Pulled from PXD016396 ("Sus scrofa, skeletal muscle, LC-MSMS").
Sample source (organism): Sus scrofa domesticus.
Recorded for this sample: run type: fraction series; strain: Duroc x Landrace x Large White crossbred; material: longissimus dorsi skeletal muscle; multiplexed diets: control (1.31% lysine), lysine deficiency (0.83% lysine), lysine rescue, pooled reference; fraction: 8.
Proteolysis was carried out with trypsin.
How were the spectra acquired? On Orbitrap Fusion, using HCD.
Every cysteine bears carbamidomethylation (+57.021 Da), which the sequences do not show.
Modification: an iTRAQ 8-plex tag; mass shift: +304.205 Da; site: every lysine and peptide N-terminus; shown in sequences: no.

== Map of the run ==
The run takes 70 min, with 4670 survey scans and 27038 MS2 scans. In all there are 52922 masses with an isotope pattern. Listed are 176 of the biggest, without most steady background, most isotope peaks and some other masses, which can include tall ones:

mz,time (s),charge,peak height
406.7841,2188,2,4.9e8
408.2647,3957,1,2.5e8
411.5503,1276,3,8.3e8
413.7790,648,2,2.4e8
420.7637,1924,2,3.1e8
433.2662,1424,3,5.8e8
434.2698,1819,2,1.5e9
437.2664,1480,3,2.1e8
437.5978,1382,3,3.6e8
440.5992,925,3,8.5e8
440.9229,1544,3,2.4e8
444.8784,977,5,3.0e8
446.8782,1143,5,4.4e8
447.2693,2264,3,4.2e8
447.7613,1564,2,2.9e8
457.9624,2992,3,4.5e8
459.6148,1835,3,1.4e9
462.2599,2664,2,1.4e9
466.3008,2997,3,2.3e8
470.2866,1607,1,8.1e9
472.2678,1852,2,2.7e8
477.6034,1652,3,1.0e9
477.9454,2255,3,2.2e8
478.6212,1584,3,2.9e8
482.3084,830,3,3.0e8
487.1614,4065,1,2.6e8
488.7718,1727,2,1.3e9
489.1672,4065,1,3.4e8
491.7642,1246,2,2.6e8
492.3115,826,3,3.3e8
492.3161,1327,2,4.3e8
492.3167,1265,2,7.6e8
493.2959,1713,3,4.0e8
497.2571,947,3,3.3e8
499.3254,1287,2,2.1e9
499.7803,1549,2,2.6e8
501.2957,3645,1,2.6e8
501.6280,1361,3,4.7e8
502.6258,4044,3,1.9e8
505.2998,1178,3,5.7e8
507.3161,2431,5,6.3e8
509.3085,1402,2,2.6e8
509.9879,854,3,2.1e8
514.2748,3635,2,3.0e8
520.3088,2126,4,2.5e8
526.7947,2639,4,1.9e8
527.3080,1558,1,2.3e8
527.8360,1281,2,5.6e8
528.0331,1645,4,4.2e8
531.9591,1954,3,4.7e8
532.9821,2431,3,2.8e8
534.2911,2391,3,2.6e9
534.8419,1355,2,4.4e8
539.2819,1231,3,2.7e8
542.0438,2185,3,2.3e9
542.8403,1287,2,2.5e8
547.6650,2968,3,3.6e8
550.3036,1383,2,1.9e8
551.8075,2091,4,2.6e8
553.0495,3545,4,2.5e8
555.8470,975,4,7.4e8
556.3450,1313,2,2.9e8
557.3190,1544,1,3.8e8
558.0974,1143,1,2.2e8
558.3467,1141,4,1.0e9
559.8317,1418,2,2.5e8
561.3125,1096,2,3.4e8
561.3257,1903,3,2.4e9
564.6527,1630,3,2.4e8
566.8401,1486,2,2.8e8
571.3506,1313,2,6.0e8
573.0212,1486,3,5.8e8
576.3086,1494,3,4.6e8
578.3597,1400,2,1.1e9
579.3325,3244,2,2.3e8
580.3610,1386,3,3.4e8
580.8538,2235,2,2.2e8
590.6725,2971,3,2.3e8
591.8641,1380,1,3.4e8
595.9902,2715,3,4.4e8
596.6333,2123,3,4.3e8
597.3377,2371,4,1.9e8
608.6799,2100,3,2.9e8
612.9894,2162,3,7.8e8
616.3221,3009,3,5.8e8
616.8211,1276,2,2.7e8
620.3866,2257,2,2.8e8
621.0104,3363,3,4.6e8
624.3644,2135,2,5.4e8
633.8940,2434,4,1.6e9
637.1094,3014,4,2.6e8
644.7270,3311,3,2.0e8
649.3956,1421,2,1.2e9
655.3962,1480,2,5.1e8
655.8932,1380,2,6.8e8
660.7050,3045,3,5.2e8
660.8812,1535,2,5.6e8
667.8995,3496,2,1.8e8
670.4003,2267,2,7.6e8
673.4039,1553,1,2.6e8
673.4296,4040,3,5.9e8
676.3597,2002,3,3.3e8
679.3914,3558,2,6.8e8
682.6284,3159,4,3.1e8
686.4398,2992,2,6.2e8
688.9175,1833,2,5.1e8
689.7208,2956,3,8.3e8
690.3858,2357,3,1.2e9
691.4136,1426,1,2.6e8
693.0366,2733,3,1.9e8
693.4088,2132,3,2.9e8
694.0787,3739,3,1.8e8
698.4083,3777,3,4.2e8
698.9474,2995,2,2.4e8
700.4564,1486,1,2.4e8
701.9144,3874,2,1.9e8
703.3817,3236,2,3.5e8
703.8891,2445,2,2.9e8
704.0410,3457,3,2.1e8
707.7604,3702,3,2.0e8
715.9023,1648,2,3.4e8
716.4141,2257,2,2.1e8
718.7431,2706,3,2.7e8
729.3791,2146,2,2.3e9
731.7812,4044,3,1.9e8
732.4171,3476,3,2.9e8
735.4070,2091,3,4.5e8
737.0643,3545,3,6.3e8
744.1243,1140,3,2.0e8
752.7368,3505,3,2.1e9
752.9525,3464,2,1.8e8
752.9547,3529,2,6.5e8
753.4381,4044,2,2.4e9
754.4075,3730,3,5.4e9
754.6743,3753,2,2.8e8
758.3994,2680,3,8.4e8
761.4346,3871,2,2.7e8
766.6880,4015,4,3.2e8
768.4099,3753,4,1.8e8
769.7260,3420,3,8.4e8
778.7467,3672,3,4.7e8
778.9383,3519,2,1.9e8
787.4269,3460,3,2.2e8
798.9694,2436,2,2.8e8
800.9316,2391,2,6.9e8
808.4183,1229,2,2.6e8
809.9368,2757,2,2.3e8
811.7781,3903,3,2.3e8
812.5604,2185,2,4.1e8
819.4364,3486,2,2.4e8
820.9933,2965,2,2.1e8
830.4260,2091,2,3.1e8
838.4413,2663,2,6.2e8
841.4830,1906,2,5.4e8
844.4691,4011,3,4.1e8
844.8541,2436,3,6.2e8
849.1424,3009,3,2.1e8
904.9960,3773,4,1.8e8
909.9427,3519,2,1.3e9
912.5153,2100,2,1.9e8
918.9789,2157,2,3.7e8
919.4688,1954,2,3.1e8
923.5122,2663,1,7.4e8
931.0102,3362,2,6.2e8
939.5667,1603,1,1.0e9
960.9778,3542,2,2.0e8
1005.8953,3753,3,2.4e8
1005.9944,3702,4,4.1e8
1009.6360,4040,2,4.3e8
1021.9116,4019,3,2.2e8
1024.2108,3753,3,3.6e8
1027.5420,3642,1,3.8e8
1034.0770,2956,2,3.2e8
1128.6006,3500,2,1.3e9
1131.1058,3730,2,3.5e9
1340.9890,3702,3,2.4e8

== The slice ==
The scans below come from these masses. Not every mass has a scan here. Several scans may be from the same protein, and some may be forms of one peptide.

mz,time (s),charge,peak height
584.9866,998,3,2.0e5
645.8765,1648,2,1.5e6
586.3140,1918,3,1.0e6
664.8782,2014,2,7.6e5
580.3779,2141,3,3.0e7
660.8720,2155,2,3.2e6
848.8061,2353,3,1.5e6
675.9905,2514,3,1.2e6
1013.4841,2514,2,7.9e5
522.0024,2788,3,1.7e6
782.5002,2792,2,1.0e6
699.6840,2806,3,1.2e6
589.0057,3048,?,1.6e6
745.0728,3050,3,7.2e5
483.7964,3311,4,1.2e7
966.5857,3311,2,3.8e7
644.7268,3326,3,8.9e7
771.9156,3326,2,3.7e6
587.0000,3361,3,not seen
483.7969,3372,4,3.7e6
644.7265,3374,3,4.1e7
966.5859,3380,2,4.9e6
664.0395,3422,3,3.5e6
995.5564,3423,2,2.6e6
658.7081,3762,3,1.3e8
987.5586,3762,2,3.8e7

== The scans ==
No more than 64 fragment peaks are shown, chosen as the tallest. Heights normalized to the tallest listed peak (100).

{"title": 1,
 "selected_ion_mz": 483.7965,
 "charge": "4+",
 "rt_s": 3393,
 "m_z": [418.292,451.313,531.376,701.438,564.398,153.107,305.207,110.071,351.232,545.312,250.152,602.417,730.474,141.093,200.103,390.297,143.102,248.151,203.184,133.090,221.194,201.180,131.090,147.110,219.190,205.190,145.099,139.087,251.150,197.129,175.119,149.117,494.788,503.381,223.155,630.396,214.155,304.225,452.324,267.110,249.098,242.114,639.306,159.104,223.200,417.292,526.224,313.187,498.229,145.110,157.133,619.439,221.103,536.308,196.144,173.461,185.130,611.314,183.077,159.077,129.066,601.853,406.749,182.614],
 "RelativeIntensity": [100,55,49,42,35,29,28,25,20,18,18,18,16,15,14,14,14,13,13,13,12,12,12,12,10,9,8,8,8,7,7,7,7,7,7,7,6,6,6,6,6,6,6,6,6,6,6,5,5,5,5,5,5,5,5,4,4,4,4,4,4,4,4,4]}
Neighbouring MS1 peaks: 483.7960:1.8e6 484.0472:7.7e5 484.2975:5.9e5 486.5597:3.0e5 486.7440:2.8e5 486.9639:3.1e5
Peak labels: b1 = 418.29; y1 = 451.31; b2 = 531.38; y2 = 564.40; imm(H) = 110.07; y3++ = 351.23; y7++ = 545.31; b3 = 602.42; b4 = 730.47; AQ internal = 200.10; a1 = 390.30; HL internal = 251.15; y6++ = 494.79; a2 = 503.38; HL-CO internal = 223.16; EH internal = 267.11; EH-H2O internal = 249.10; LAQ internal = 313.19; y7-H2O++ = 536.31; TG internal = 159.08; y8++ = 601.85; y4-H2O++ = 406.75
Peptide: ILAQITGTEHLK - 99%
From: PDZ and LIM domain 5 (PDLIM5, A0A8D1KNL1)

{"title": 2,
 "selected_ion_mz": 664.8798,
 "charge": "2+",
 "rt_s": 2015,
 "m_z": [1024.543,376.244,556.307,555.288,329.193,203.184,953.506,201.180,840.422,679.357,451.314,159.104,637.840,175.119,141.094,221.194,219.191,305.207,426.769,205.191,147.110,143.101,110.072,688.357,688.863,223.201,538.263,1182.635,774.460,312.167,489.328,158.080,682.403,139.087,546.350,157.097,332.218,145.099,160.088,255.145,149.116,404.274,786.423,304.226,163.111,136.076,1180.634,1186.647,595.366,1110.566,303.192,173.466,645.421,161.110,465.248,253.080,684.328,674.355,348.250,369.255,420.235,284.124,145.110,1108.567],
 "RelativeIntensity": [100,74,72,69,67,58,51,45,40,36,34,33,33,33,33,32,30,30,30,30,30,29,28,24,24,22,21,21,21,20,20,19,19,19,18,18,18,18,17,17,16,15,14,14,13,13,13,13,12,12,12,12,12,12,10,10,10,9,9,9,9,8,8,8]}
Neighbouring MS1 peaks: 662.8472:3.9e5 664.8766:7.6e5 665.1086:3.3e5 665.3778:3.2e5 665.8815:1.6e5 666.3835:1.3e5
Peak labels: b1 = 376.24; y5 = 555.29; y3 = 329.19; y9 = 953.51; y8 = 840.42; y1 = 175.12; y5-NH3 = 538.26; b5 = 774.46; y3-NH3 = 312.17; b2 = 489.33; b3 = 546.35; y2-NH3 = 255.15; b4 = 645.42; y6 = 684.33; a1 = 348.25; PEG internal = 284.12
Peptide: ALGVEPEGPR - 99%
From: G protein-coupled receptor kinase 3 (MYO18B, A0A8D1CJL1)

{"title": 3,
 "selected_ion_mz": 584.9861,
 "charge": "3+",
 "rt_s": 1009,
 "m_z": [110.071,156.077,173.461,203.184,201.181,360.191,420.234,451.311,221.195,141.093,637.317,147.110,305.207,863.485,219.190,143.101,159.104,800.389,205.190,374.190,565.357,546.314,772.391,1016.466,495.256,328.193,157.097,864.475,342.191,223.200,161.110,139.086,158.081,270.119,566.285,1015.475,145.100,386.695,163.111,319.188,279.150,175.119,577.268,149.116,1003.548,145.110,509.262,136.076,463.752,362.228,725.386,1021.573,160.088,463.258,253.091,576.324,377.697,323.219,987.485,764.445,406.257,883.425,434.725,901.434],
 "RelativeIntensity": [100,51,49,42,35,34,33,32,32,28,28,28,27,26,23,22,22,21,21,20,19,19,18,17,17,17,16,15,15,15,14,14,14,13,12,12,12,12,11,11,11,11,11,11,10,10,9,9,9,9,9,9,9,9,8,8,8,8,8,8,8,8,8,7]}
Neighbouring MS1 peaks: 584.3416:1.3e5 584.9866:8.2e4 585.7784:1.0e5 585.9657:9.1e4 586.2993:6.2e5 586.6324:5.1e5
Peak labels: imm(H) = 110.07; y1 = 451.31; cleaved tag = 305.21; b4++ = 374.19; y2 = 565.36; b3-CH4SO = 546.31; b2 = 509.26; b1 = 362.23; y4 = 764.45
Peptide: GM(ox)THLEAQNK - 65%
From: PDZ and LIM domain 5 (PDLIM5, A0A8D1KNL1), if the peptide is right

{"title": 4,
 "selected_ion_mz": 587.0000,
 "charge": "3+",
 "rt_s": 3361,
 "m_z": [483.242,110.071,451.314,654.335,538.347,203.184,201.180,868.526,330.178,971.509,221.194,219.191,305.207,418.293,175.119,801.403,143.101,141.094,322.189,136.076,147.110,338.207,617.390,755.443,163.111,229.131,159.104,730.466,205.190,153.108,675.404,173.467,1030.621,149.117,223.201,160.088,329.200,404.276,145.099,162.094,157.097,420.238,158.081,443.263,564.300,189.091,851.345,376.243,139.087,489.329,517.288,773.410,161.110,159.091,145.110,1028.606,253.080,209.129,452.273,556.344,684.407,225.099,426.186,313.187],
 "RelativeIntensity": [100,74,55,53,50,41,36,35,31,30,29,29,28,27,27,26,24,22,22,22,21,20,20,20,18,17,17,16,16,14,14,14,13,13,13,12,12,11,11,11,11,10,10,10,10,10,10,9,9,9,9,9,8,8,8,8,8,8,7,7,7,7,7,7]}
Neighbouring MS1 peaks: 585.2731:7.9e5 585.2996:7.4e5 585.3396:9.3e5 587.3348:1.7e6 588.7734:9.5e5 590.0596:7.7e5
Peak labels: imm(H) = 110.07; y1 = 451.31; b3 = 654.34; y2 = 538.35; b6 = 971.51; b4 = 801.40; y3++ = 338.21; y3 = 675.40; y3-H2O++ = 329.20; a4 = 773.41; b1 = 452.27
Peptide: FSDFLGLHSK - 99%
From: Sorting nexin-2 (SNX2, A0A8D0I0X0)

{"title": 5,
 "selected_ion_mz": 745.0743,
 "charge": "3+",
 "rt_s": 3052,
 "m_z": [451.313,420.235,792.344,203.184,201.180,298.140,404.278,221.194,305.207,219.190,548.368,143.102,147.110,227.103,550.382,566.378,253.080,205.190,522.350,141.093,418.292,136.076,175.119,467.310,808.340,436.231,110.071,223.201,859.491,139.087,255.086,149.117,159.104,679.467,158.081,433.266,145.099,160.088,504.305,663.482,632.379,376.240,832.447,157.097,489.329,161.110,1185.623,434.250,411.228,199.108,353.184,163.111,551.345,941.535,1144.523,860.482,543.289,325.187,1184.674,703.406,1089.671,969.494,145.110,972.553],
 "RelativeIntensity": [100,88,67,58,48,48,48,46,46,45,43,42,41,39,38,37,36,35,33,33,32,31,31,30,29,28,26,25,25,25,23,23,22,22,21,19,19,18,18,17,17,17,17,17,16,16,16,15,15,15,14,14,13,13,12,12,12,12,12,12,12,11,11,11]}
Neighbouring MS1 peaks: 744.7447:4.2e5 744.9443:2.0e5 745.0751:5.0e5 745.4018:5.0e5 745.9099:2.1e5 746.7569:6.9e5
Peak labels: no ion series assigned
Peptide: no reliable match

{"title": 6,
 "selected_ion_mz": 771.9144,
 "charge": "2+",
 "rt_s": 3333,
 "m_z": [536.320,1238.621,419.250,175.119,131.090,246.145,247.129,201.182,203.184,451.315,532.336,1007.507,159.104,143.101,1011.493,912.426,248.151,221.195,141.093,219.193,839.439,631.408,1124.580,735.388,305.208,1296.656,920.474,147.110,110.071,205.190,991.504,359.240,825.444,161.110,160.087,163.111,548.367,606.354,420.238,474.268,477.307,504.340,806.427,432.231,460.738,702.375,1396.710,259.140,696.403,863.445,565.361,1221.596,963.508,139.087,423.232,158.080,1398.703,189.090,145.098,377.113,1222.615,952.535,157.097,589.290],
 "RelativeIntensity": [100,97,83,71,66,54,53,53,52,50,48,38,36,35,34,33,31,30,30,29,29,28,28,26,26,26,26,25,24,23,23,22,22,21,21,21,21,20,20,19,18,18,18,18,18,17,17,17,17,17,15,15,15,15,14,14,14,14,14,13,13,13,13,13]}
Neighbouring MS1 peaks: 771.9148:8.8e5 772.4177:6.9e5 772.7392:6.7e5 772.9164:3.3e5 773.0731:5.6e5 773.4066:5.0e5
Peak labels: y4 = 536.32; b1 = 419.25; y1 = 175.12; b2 = 532.34; b6 = 1007.51; y8 = 1011.49; y7 = 912.43; b3 = 631.41; y9 = 1124.58; a2 = 504.34; y2-NH3 = 259.14; y3 = 423.23; CTD internal = 377.11
Peptide: NLVCTDLFTR - 99%
From: Probable ATP-dependent RNA helicase DDX6 (DDX6, F1SAJ5)

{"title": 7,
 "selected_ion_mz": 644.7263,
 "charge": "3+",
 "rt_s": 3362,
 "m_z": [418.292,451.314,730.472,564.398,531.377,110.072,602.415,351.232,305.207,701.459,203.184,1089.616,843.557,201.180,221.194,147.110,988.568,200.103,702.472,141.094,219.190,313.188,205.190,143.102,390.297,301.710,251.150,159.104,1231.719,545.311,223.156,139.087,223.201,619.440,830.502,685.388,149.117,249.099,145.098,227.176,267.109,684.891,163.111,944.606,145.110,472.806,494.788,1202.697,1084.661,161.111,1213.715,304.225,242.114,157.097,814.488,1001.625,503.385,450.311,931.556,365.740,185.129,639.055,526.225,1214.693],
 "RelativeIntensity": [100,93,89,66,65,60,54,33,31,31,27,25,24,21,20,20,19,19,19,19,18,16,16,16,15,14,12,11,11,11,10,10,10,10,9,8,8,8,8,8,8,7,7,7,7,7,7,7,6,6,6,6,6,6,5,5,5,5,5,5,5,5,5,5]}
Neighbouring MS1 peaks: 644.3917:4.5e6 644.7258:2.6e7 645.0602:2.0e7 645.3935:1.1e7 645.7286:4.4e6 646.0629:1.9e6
The same neutral mass as scan 1, in a different charge state. The peaks in common include scan 1's b2, b3, b4, y1, y2, y3++, y6++ and y7++.
Peak labels: b1 = 418.29; y1 = 451.31; b4 = 730.47; y2 = 564.40; b2 = 531.38; imm(H) = 110.07; b3 = 602.42; y3++ = 351.23; y3 = 701.46; y7 = 1089.62; b5 = 843.56; y6 = 988.57; AQ internal = 200.10; LAQ internal = 313.19; a1 = 390.30; HL internal = 251.15; b9 = 1231.72; y7++ = 545.31; HL-CO internal = 223.16; y4 = 830.50; b10++ isotope = 685.39; EH-H2O internal = 249.10; EH internal = 267.11; b10++ = 684.89; b6 = 944.61; y6++ = 494.79; y8 = 1202.70; b8-H2O = 1084.66; b9-H2O = 1213.72; b7 = 1001.63; a2 = 503.39; y5 = 931.56; LA internal = 185.13; precursor-NH3+++ = 639.06; b9-NH3 = 1214.69
Peptide: ILAQITGTEHLK - 99%
From: PDZ and LIM domain 5 (PDLIM5, A0A8D1KNL1)

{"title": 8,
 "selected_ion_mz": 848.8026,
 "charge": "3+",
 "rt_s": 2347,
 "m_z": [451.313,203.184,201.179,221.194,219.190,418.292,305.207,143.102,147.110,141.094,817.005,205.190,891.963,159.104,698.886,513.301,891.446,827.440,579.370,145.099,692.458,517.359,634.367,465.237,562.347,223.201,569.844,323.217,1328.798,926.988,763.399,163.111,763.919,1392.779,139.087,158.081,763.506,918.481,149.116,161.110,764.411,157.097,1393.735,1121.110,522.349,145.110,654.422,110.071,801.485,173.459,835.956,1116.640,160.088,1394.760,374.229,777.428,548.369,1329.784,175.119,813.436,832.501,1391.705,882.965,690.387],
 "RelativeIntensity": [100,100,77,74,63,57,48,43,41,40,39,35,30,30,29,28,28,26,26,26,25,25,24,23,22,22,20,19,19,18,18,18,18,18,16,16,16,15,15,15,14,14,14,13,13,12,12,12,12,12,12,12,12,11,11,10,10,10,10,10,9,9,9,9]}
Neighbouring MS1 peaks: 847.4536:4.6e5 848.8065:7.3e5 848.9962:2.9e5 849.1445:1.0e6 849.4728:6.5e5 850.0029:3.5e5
Peak labels: y1 = 451.31; b6++ = 698.89; b3++ = 513.30; b8++ = 827.44; y2 = 579.37; y3 = 692.46; b5++ = 634.37; b1 = 465.24; y2-NH3 = 562.35; b4++ = 569.84; b10++ = 926.99; b7++ = 763.40; y4 = 763.51; b10-NH3++ = 918.48; b9-NH3++ = 882.97; b6-NH3++ = 690.39
Peptide: CKQLEEEQQALQK - 99%
From: Tropomyosin 2 (TPM2, A0A8D0ZN20)

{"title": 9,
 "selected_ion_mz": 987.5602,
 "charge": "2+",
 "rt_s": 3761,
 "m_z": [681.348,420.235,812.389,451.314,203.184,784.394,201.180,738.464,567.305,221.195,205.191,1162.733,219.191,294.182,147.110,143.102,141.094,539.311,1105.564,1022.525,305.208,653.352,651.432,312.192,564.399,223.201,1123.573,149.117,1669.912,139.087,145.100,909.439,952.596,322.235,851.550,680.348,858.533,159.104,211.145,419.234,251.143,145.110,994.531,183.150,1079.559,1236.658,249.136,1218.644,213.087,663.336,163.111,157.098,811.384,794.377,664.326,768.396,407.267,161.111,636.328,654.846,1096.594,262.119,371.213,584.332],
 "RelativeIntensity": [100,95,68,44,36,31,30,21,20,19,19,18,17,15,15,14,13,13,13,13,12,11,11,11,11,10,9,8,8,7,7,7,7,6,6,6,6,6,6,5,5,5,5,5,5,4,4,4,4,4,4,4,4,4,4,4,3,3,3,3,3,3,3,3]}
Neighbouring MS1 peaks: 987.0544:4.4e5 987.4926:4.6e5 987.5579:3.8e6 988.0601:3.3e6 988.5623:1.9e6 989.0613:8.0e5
Peak labels: b3 = 681.35; b1 = 420.24; b4 = 812.39; y1 = 451.31; a4 = 784.39; y4 = 738.46; b2 = 567.31; y8 = 1162.73; PLT-H2O internal = 294.18; a2 = 539.31; b7-H2O = 1105.56; b6 = 1022.53; a3 = 653.35; y3 = 651.43; PLT internal = 312.19; y2 = 564.40; b7 = 1123.57; b5 = 909.44; y6 = 952.60; y5 = 851.55; PL internal = 211.15; a6 = 994.53; PL-CO internal = 183.15; b8 = 1236.66; b8-H2O = 1218.64; b3-H2O = 663.34; b4-H2O = 794.38; b3-NH3 = 664.33; FN internal = 262.12
Peptide: DFNMPLTISSLK - 99%
From: PDZ and LIM domain 5 (PDLIM5, A0A8D1KNL1)

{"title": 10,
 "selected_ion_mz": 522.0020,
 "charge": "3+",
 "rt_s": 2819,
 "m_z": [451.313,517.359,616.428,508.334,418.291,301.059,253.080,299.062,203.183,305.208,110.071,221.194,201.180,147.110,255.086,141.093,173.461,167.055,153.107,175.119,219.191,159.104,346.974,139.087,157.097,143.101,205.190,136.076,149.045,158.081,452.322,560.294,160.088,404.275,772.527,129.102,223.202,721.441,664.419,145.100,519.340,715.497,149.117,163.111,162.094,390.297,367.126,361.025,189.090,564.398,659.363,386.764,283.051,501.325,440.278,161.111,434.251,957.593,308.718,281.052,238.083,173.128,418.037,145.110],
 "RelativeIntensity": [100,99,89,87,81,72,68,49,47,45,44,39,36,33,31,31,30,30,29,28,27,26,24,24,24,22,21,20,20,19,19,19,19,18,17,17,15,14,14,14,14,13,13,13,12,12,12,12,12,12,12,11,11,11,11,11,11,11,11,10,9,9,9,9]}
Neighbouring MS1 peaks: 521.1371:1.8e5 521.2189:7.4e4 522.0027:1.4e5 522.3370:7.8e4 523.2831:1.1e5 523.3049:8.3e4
Peak labels: y1 = 451.31; b2 = 517.36; b3 = 616.43; y2 = 508.33; b1 = 418.29; cleaved tag = 305.21; y5 = 721.44; y4 = 664.42; b4 = 715.50; a1 = 390.30; b8 = 957.59
Peptide: LVVVGAGGVGK - 99%
From: GTPase NRas (NRAS, Q2MJK3)

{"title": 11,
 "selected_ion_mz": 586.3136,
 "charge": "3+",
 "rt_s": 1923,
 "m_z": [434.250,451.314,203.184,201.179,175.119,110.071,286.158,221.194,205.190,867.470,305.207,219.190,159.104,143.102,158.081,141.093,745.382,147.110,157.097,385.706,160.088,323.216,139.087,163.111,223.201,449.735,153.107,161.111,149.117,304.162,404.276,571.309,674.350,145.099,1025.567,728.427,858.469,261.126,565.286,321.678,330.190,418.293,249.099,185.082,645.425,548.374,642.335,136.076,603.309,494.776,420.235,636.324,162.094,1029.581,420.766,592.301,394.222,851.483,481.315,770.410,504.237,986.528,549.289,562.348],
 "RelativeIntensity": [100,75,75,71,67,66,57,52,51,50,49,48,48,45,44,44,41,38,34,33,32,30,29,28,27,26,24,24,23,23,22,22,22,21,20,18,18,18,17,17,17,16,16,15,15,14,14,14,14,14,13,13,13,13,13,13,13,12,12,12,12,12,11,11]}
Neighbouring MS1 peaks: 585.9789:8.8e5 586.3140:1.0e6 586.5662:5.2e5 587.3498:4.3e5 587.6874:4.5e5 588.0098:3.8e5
Peak labels: b1 = 434.25; y1 = 175.12; imm(H) = 110.07; b2++ = 286.16; y7 = 745.38; b4++ = 385.71; b5++ = 449.74; y2 = 304.16; b2 = 571.31; y6 = 674.35; y8 = 858.47; b3++ = 321.68; y5 = 603.31; b4 = 770.41; y4 = 504.24; y9 = 986.53; y10-NH3++ = 549.29
Peptide: EHAQQLAAVAEER with an M+1 precursor - 99%
From: Nuclear mitotic apparatus protein 1 (NUMA1, A0A0B8RSH5)

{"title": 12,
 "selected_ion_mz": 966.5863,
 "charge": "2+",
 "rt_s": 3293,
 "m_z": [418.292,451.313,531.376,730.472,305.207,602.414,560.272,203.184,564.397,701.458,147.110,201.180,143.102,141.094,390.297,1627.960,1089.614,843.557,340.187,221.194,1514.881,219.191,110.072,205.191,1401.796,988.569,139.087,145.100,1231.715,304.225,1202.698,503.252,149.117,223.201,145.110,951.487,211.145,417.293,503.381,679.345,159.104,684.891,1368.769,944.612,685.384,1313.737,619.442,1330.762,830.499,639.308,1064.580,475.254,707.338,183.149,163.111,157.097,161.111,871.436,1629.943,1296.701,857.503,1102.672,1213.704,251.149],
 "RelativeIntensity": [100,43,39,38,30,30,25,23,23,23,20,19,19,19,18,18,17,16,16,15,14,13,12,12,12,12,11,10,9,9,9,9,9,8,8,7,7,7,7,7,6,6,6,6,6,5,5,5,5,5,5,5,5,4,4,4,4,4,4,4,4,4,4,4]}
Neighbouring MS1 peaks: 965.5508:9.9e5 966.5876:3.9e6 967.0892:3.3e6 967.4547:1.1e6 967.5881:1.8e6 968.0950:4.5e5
Same neutral mass as scan 7, in a different charge state. Recurring here: that scan's b10++, y1, y2, y3, y4, y6, y7 and y8.
Peak labels: b1 = 418.29; y1 = 451.31; b2 = 531.38; b4 = 730.47; b3 = 602.41; y2 = 564.40; y3 = 701.46; a1 = 390.30; y7 = 1089.61; b5 = 843.56; y11 = 1514.88; imm(H) = 110.07; y10 = 1401.80; y6 = 988.57; b9 = 1231.72; y8 = 1202.70; a2 = 503.38; b10++ = 684.89; b10 = 1368.77; b6 = 944.61; y9-NH3 = 1313.74; y9 = 1330.76; y4 = 830.50; b8 = 1102.67; b9-H2O = 1213.70; HL internal = 251.15
Peptide: ILAQITGTEHLK - 99%
From: PDZ and LIM domain 5 (PDLIM5, A0A8D1KNL1)

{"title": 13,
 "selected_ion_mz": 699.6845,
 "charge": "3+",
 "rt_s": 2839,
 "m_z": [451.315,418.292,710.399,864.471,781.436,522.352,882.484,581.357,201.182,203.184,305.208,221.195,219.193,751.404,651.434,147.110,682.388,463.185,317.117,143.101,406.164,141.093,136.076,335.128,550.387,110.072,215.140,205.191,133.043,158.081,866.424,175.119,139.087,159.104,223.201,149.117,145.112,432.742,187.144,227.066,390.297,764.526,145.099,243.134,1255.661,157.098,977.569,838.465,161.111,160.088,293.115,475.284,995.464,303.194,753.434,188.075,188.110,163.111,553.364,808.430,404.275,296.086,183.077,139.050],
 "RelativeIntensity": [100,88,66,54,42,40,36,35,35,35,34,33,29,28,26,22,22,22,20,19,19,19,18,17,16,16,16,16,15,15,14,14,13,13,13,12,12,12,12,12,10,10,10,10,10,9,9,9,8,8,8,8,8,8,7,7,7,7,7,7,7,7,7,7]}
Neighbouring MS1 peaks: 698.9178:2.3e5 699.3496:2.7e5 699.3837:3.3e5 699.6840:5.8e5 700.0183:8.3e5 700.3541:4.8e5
Peak labels: no ion series assigned
Peptide: no peptide assigned

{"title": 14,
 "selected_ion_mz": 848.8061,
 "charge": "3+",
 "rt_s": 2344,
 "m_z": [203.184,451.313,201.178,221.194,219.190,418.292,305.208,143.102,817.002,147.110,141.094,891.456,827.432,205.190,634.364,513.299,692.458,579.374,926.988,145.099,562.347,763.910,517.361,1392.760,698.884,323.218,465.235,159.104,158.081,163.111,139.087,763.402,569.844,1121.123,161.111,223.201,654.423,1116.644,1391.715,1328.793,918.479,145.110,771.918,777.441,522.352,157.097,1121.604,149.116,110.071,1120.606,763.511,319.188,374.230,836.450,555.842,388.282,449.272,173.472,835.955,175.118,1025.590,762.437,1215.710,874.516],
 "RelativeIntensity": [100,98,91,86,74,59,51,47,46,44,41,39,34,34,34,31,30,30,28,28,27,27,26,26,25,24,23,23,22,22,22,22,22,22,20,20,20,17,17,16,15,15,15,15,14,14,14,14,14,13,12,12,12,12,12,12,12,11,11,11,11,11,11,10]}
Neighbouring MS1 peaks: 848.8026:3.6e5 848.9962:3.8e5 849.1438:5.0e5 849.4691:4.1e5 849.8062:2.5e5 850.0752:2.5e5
Same precursor as scan 8 and at about the same time. Shared peaks include that scan's b6++, b7++, b8++, b10++, y1, y2, y3 and y4.
Peak labels: y1 = 451.31; cleaved tag = 305.21; b9++ = 891.46; b8++ = 827.43; b5++ = 634.36; b3++ = 513.30; y3 = 692.46; y2 = 579.37; b10++ = 926.99; y2-NH3 = 562.35; b7++ isotope = 763.91; b6++ = 698.88; b1 = 465.24; b7++ = 763.40; b4++ = 569.84; b10-NH3++ = 918.48; y4 = 763.51; b2++ = 449.27; b3 = 1025.59; y5-NH3 = 874.52
Peptide: CKQLEEEQQALQK - 99%
From: Tropomyosin 2 (TPM2, A0A8D0ZN20)

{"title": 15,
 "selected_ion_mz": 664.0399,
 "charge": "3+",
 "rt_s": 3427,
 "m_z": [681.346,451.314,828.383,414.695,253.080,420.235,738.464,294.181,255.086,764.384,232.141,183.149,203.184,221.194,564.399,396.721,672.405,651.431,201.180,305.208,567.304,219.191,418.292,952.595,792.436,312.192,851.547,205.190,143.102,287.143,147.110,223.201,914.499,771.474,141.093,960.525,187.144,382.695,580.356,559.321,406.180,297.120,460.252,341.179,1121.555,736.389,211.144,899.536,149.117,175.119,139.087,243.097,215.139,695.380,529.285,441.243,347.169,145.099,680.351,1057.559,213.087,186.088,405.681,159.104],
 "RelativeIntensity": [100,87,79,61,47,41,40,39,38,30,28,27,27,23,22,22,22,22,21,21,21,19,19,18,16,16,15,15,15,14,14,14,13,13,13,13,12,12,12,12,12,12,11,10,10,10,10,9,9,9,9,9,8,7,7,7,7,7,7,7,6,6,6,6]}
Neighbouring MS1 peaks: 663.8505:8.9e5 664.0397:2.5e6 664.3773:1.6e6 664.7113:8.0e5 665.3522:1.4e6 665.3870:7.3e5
Against scan 9, this peptide measures about 15.99 Da heavier. Shared peaks include scan 9's b2, b3, y1, y2, y3, y4, y5 and y6. Moved by the same mass: scan 9's b4 to 828.38.
Peak labels: b3 = 681.35; y1 = 451.31; b4 = 828.38; b1 = 420.24; y4 = 738.46; PLT-H2O internal = 294.18; b4-CH4SO = 764.38; y2 = 564.40; y3 = 651.43; b2 = 567.30; y6 = 952.60; PLT internal = 312.19; y5 = 851.55; b7-H2O = 1121.56
Peptide: DFNM(ox)PLTISSLK - 99%
From: PDZ and LIM domain 5 (PDLIM5, A0A8D1KNL1)

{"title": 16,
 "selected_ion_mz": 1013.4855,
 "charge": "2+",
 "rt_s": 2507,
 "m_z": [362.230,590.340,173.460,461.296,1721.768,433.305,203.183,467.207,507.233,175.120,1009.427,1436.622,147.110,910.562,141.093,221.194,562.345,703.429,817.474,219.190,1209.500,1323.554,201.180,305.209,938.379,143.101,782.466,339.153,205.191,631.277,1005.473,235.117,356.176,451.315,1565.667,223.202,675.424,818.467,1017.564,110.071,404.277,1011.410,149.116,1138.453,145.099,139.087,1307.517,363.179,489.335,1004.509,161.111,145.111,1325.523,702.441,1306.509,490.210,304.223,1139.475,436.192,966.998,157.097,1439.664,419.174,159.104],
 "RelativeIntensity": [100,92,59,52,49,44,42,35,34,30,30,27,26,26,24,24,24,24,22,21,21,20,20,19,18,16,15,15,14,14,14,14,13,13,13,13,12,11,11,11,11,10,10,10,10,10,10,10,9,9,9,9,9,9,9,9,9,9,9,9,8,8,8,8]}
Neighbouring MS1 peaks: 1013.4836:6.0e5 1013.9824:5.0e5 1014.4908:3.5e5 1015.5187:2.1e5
Peak labels: b1 = 362.23; b3 = 590.34; b2 = 461.30; a2 = 433.31; y4 = 507.23; y1 = 175.12; y9 = 1009.43; y13 = 1436.62; a3 = 562.35; b4 = 703.43; b5 = 817.47; y11 = 1209.50; y12 = 1323.55; y8 = 938.38; y14 = 1565.67; b7 = 1017.56; y10 = 1138.45; y12-NH3 isotope = 1307.52; y12-NH3 = 1306.51; y4-NH3 = 490.21; y3 = 436.19; y3-NH3 = 419.17
Peptide: GVEINAEAGNMEATCR - 99%
From: Sarcoglycan delta (A0A8D0RKJ9)

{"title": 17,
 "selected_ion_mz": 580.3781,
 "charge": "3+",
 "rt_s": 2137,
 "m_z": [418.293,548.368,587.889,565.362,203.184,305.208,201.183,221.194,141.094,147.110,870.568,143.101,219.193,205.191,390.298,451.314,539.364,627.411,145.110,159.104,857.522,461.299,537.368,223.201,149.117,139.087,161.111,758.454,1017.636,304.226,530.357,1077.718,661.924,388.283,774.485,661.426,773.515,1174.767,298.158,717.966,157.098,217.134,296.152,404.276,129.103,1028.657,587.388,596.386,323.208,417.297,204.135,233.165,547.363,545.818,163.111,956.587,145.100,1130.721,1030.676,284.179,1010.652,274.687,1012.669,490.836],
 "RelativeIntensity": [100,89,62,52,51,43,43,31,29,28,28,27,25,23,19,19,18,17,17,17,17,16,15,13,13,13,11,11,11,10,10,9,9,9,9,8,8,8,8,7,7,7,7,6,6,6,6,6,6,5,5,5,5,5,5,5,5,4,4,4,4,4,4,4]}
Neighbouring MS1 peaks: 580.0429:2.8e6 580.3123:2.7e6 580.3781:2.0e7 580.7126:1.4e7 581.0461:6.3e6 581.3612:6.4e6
Peak labels: b1 = 418.29; y2 = 548.37; y5++ = 587.89; b2 = 565.36; a1 = 390.30; y1 = 451.31; y4++ = 539.36; PPK internal = 627.41; a2 = 537.37; y2-H2O = 530.36; y4 = 1077.72; y6++ isotope = 661.92; y6++ = 661.43; y5 = 1174.77; b5++ = 596.39; y2++ = 274.69; y3++ = 490.84
Peptide: IFPPKPK - 55% or IFPPPKK - 15%
The order of two neighbouring residues is in doubt.
From: IgG heavy chain (IGHG, L8B149), if the peptide is right

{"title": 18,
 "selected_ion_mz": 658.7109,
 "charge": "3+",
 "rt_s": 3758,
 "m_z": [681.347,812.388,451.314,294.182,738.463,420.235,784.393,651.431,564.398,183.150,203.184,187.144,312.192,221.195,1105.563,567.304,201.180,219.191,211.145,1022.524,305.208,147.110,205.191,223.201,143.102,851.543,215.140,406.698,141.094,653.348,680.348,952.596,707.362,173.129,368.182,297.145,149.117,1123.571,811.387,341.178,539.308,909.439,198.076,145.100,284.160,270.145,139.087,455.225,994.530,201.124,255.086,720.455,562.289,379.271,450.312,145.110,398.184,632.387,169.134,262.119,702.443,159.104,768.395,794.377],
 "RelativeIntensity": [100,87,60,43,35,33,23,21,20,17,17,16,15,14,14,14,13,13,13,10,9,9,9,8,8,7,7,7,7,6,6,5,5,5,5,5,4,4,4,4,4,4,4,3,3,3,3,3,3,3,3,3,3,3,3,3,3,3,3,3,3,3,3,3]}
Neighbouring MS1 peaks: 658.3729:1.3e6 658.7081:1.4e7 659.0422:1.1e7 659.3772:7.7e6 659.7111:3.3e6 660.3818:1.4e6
The same neutral mass as scan 9, in a different charge state and at about the same time. The peaks in common include that scan's b6, b7, y1, y2, y3, y4, y5 and y6.
Peak labels: b3 = 681.35; b4 = 812.39; y1 = 451.31; PLT-H2O internal = 294.18; y4 = 738.46; b1 = 420.24; a4 = 784.39; y3 = 651.43; y2 = 564.40; PL-CO internal = 183.15; LT-CO internal = 187.14; PLT internal = 312.19; b7-H2O = 1105.56; b2 = 567.30; PL internal = 211.15; b6 = 1022.52; y5 = 851.54; LT internal = 215.14; a3 = 653.35; y6 = 952.60; IS-CO internal = 173.13; b7 = 1123.57; a2 = 539.31; b5 = 909.44; a6 = 994.53; IS internal = 201.12; y4-H2O = 720.46; FN internal = 262.12; b4-H2O = 794.38
Peptide: DFNMPLTISSLK - 99%
From: PDZ and LIM domain 5 (PDLIM5, A0A8D1KNL1)

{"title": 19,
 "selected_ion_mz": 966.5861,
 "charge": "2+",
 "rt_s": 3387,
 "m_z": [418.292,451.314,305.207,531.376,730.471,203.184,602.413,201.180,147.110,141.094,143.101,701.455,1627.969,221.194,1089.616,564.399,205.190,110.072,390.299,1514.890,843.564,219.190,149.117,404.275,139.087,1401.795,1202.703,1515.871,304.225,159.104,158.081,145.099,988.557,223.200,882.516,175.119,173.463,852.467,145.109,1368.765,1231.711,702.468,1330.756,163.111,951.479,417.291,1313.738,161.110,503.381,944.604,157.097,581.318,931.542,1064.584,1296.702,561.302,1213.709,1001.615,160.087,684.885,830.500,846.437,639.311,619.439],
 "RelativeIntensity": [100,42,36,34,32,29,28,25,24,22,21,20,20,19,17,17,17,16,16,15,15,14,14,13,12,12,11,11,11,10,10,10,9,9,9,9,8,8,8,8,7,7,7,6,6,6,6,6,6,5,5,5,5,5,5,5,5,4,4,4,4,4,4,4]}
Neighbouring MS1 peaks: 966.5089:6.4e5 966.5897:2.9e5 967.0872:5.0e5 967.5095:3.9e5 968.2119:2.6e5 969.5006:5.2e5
The same precursor as scan 12, but 2 min later. Shared peaks include scan 12's y3, y4, y6, y7, y8, y9, y10 and y11.
Peak labels: b1 = 418.29; y1 = 451.31; b2 = 531.38; b4 = 730.47; b3 = 602.41; y3 = 701.46; y7 = 1089.62; y2 = 564.40; imm(H) = 110.07; a1 = 390.30; y11 = 1514.89; b5 = 843.56; y10 = 1401.80; y8 = 1202.70; y6 = 988.56; b10 = 1368.77; b9 = 1231.71; y9 = 1330.76; y9-NH3 = 1313.74; a2 = 503.38; b6 = 944.60; y5 = 931.54; b9-H2O = 1213.71; b7 = 1001.62; b10++ = 684.89; y4 = 830.50
Peptide: ILAQITGTEHLK - 99%
From: PDZ and LIM domain 5 (PDLIM5, A0A8D1KNL1)

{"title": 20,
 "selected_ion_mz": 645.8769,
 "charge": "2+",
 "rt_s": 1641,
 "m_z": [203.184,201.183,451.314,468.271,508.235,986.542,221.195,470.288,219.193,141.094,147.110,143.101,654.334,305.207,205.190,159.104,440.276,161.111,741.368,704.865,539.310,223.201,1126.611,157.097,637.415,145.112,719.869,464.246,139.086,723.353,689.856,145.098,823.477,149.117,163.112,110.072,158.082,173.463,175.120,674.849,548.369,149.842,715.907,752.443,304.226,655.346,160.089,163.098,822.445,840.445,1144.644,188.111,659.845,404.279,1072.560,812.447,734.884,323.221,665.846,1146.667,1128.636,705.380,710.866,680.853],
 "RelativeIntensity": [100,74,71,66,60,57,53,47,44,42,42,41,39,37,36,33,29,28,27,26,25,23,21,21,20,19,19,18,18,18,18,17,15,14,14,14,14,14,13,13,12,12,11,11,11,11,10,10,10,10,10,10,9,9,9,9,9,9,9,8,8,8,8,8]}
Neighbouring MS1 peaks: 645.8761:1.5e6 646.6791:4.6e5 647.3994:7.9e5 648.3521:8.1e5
Peak labels: b1 = 468.27; b3 = 654.33; a1 = 440.28; b2 = 539.31; y5 = 637.42; y7 = 823.48; imm(H) = 110.07; y1 = 175.12; y6 = 752.44
Peptide: YADIIVHR - 40%
From: Exosome complex exonuclease RRP44 (DIS3, A0A4X1VE68), if the peptide is right

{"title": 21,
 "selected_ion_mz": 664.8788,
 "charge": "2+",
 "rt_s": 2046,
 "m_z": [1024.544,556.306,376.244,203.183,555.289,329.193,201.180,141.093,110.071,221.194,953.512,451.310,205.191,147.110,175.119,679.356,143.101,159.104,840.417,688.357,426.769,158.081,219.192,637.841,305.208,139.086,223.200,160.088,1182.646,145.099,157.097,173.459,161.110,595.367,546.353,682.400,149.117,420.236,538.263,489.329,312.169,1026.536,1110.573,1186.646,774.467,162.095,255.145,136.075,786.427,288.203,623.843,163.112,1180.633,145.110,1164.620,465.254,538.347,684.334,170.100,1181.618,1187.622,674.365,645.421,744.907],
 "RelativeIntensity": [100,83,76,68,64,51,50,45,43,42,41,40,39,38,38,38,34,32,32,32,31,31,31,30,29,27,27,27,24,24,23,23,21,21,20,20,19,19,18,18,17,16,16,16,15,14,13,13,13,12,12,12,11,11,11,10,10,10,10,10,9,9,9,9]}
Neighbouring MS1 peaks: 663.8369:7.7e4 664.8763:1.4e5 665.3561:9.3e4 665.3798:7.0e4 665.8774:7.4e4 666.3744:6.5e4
The same precursor as scan 2. The peaks in common include scan 2's b4, b5, y1, y3, y5, y6, y8 and y9.
Peak labels: b1 = 376.24; y5 = 555.29; y3 = 329.19; y9 = 953.51; y1 = 175.12; y8 = 840.42; b3 = 546.35; y5-NH3 = 538.26; b2 = 489.33; y3-NH3 = 312.17; b5 = 774.47; y2-NH3 = 255.15; y6 = 684.33; b4 = 645.42
Peptide: ALGVEPEGPR - 99%
From: G protein-coupled receptor kinase 3 (MYO18B, A0A8D1CJL1)

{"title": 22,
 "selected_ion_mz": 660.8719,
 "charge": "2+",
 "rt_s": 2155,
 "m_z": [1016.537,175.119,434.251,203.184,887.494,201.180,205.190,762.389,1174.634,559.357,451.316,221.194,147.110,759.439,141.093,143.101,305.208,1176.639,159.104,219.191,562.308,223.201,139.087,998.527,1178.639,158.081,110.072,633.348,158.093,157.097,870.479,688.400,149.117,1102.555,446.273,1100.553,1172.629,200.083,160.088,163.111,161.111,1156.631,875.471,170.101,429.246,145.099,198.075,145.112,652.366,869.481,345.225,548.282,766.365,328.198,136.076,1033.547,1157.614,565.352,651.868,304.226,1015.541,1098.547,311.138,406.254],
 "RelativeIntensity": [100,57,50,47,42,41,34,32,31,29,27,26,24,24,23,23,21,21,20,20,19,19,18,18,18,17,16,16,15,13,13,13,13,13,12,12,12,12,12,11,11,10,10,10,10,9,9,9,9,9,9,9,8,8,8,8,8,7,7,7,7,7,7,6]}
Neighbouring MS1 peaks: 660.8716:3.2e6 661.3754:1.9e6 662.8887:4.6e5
Peak labels: y1 = 175.12; b1 = 434.25; y8 = 887.49; b4 = 762.39; y5 = 559.36; y7 = 759.44; b2 = 562.31; b3 = 633.35; y1-NH3 = 158.09; y8-NH3 = 870.48; y6 = 688.40; y4 = 446.27; b5 = 875.47; y4-NH3 = 429.25; precursor-NH3++ = 652.37; y8-H2O = 869.48; y3 = 345.23; y3-NH3 = 328.20; b7 = 1033.55; precursor-H2O++ = 651.87; b7-H2O = 1015.54; a1 = 406.25
Peptide: EQAELTGLR - 99%
From: Serine/threonine-protein phosphatase PGAM5, mitochondrial (PXMP2, A0A8D0RF27)

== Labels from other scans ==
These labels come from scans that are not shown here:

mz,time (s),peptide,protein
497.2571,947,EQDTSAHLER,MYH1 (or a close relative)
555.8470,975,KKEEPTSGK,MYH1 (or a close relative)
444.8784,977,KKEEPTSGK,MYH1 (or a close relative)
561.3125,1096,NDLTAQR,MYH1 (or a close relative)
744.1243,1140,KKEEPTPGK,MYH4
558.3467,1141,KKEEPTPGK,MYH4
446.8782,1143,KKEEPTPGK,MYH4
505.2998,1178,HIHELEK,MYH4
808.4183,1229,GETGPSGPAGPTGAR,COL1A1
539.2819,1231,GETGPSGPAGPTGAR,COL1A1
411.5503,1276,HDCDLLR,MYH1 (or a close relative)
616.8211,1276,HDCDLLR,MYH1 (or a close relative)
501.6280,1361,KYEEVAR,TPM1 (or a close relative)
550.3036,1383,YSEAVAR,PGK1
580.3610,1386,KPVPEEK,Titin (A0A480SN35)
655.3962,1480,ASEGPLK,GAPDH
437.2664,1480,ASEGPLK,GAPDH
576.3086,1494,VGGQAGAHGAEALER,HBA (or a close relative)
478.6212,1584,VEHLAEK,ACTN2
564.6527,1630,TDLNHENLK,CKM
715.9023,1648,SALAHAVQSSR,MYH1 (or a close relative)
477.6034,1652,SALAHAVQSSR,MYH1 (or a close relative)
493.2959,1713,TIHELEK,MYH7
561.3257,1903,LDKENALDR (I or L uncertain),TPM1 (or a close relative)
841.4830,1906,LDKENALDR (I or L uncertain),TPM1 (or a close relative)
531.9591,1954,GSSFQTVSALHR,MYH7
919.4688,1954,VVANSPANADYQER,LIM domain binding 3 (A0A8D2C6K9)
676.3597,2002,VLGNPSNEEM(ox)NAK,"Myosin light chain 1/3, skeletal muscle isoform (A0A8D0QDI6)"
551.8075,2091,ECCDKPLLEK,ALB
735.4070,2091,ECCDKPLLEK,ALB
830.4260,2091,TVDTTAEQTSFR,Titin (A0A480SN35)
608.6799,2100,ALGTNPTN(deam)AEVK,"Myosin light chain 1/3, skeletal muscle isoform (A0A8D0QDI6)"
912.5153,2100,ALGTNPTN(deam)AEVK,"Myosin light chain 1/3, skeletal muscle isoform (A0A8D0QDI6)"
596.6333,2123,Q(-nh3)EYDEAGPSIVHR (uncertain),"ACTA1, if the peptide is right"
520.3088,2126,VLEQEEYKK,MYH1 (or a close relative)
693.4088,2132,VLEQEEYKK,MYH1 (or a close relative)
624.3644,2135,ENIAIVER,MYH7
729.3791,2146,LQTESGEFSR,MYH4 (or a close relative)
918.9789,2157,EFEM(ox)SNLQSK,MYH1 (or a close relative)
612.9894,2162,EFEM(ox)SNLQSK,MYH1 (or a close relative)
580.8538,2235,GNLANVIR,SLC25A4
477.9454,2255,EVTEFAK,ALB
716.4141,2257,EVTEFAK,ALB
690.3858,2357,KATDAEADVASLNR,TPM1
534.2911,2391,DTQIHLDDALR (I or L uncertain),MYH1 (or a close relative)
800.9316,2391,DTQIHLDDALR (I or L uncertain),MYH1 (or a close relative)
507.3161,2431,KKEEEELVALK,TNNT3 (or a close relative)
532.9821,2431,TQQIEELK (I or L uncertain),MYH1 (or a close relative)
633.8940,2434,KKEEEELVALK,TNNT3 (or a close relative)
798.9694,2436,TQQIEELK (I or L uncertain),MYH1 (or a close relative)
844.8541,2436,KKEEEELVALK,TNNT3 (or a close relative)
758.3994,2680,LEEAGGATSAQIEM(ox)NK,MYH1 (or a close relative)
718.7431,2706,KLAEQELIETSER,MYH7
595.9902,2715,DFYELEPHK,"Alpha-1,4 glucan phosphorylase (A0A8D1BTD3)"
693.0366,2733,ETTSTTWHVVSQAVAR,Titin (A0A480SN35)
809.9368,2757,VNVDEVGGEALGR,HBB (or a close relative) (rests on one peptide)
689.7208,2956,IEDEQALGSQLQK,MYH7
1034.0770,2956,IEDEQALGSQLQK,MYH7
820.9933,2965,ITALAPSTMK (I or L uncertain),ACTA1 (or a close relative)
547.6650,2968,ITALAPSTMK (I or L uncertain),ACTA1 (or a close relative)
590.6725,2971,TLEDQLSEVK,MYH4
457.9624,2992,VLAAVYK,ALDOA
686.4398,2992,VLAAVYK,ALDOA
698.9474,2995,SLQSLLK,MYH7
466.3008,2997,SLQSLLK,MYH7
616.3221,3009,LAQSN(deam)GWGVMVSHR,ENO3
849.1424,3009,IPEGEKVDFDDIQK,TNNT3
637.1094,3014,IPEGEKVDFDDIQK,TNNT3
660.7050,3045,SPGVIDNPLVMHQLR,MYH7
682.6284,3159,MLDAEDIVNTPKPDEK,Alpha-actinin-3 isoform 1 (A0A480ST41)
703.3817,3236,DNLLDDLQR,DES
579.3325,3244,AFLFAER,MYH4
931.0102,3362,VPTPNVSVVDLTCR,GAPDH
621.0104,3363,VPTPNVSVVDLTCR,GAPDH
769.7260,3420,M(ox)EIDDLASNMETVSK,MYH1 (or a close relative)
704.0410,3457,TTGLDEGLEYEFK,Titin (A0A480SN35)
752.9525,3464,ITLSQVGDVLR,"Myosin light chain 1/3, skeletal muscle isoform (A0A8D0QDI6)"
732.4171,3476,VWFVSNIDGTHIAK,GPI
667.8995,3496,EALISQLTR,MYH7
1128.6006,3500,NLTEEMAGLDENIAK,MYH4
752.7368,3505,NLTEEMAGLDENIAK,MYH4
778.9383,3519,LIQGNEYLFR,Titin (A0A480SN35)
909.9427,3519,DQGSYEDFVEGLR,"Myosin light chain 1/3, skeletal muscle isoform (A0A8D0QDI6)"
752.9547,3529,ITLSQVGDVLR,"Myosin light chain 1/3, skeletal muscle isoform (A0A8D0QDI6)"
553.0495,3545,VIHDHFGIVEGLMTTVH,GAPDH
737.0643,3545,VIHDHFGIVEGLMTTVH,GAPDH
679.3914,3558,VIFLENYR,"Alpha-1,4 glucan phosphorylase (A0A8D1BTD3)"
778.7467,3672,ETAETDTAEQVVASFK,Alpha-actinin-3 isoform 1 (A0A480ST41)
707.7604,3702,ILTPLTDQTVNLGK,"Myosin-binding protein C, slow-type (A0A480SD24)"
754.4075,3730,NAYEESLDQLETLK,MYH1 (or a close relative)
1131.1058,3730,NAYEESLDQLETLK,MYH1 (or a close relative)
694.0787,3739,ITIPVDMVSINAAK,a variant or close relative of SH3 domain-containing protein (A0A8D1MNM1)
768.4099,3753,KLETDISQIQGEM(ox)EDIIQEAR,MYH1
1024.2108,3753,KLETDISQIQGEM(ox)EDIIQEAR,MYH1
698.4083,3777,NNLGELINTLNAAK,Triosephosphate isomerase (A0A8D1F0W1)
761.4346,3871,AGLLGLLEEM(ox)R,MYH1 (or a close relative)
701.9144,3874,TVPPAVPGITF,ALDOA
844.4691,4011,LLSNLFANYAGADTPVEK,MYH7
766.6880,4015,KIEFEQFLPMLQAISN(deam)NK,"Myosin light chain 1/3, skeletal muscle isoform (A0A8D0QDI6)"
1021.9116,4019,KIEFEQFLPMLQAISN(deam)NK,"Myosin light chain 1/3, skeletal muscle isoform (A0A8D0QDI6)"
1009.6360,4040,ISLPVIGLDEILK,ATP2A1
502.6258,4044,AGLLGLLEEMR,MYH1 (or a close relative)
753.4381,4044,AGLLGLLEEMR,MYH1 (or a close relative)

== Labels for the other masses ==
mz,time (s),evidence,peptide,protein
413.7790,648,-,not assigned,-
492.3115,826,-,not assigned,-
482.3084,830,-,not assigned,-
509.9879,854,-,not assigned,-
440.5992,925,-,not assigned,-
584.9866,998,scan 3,GM(ox)THLEAQNK (uncertain),"PDLIM5, if the peptide is right"
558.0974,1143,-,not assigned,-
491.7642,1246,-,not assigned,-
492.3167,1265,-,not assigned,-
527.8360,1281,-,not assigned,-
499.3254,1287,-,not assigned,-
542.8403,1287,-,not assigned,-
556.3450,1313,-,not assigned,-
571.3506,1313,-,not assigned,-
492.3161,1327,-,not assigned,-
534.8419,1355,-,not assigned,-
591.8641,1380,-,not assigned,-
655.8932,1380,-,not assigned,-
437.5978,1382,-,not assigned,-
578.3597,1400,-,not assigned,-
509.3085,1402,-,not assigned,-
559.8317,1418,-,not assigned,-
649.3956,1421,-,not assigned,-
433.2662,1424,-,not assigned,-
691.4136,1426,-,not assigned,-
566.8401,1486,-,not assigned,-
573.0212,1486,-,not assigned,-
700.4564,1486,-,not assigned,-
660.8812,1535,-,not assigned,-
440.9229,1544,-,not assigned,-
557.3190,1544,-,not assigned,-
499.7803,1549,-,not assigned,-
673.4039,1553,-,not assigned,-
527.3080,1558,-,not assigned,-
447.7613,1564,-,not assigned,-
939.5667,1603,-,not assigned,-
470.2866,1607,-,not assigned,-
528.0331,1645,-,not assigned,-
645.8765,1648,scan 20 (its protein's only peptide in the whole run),YADIIVHR (only a guess),"DIS3, if the peptide is right (rests on one peptide)"
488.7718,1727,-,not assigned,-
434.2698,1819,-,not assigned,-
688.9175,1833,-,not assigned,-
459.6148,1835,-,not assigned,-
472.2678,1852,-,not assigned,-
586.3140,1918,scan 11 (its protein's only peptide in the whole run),EHAQQLAAVAEER with an M+1 precursor,NUMA1 (rests on one peptide)
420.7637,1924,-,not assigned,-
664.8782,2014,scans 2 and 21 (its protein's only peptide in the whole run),ALGVEPEGPR,MYO18B (rests on one peptide)
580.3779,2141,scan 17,IFPPKPK (uncertain),"IGHG, if the peptide is right"
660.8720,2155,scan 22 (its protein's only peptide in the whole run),EQAELTGLR,PXMP2 (rests on one peptide)
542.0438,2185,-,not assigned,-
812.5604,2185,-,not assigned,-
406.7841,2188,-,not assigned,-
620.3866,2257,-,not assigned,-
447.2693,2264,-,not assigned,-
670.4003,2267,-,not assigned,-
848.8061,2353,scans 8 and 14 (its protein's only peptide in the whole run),CKQLEEEQQALQK,TPM2 (rests on one peptide)
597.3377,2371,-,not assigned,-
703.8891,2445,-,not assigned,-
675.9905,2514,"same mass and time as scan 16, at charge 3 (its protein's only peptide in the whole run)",GVEINAEAGNMEATCR,Sarcoglycan delta (A0A8D0RKJ9) (rests on one peptide)
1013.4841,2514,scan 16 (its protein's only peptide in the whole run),GVEINAEAGNMEATCR,Sarcoglycan delta (A0A8D0RKJ9) (rests on one peptide)
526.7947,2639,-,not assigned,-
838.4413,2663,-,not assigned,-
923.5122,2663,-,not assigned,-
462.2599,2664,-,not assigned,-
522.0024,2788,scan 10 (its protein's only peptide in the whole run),LVVVGAGGVGK,NRAS (rests on one peptide)
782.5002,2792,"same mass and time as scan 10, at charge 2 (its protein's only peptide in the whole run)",LVVVGAGGVGK,NRAS (rests on one peptide)
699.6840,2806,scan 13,not assigned,-
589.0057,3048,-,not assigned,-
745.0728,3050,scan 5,not assigned,-
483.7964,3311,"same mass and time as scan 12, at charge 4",ILAQITGTEHLK,PDLIM5
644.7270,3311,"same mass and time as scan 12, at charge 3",ILAQITGTEHLK,PDLIM5
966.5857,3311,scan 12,ILAQITGTEHLK,PDLIM5
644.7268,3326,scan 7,ILAQITGTEHLK,PDLIM5
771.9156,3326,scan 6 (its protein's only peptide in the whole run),NLVCTDLFTR,DDX6 (rests on one peptide)
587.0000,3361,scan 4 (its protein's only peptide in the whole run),FSDFLGLHSK,SNX2 (rests on one peptide)
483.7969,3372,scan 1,ILAQITGTEHLK,PDLIM5
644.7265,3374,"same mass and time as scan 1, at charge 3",ILAQITGTEHLK,PDLIM5
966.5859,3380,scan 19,ILAQITGTEHLK,PDLIM5
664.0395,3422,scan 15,DFNM(ox)PLTISSLK,PDLIM5
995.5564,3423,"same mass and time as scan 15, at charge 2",DFNM(ox)PLTISSLK,PDLIM5
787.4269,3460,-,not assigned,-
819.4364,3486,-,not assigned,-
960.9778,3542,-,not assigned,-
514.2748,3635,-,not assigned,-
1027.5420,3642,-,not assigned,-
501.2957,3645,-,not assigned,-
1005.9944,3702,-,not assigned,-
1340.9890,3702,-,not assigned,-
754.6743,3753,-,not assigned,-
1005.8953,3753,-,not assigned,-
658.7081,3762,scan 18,DFNMPLTISSLK,PDLIM5
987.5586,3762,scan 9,DFNMPLTISSLK,PDLIM5
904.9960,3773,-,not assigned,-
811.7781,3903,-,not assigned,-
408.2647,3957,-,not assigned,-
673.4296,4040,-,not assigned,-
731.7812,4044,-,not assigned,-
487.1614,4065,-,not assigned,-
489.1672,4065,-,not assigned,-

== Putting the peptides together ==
- Scans 1, 7, 9, 12, 15, 18 and 19: 2 peptides of PDZ and LIM domain 5 (PDLIM5, A0A8D1KNL1). These scans cover residues 23-34 and 187-198 of its 626 residues. Scan 3 may belong here too.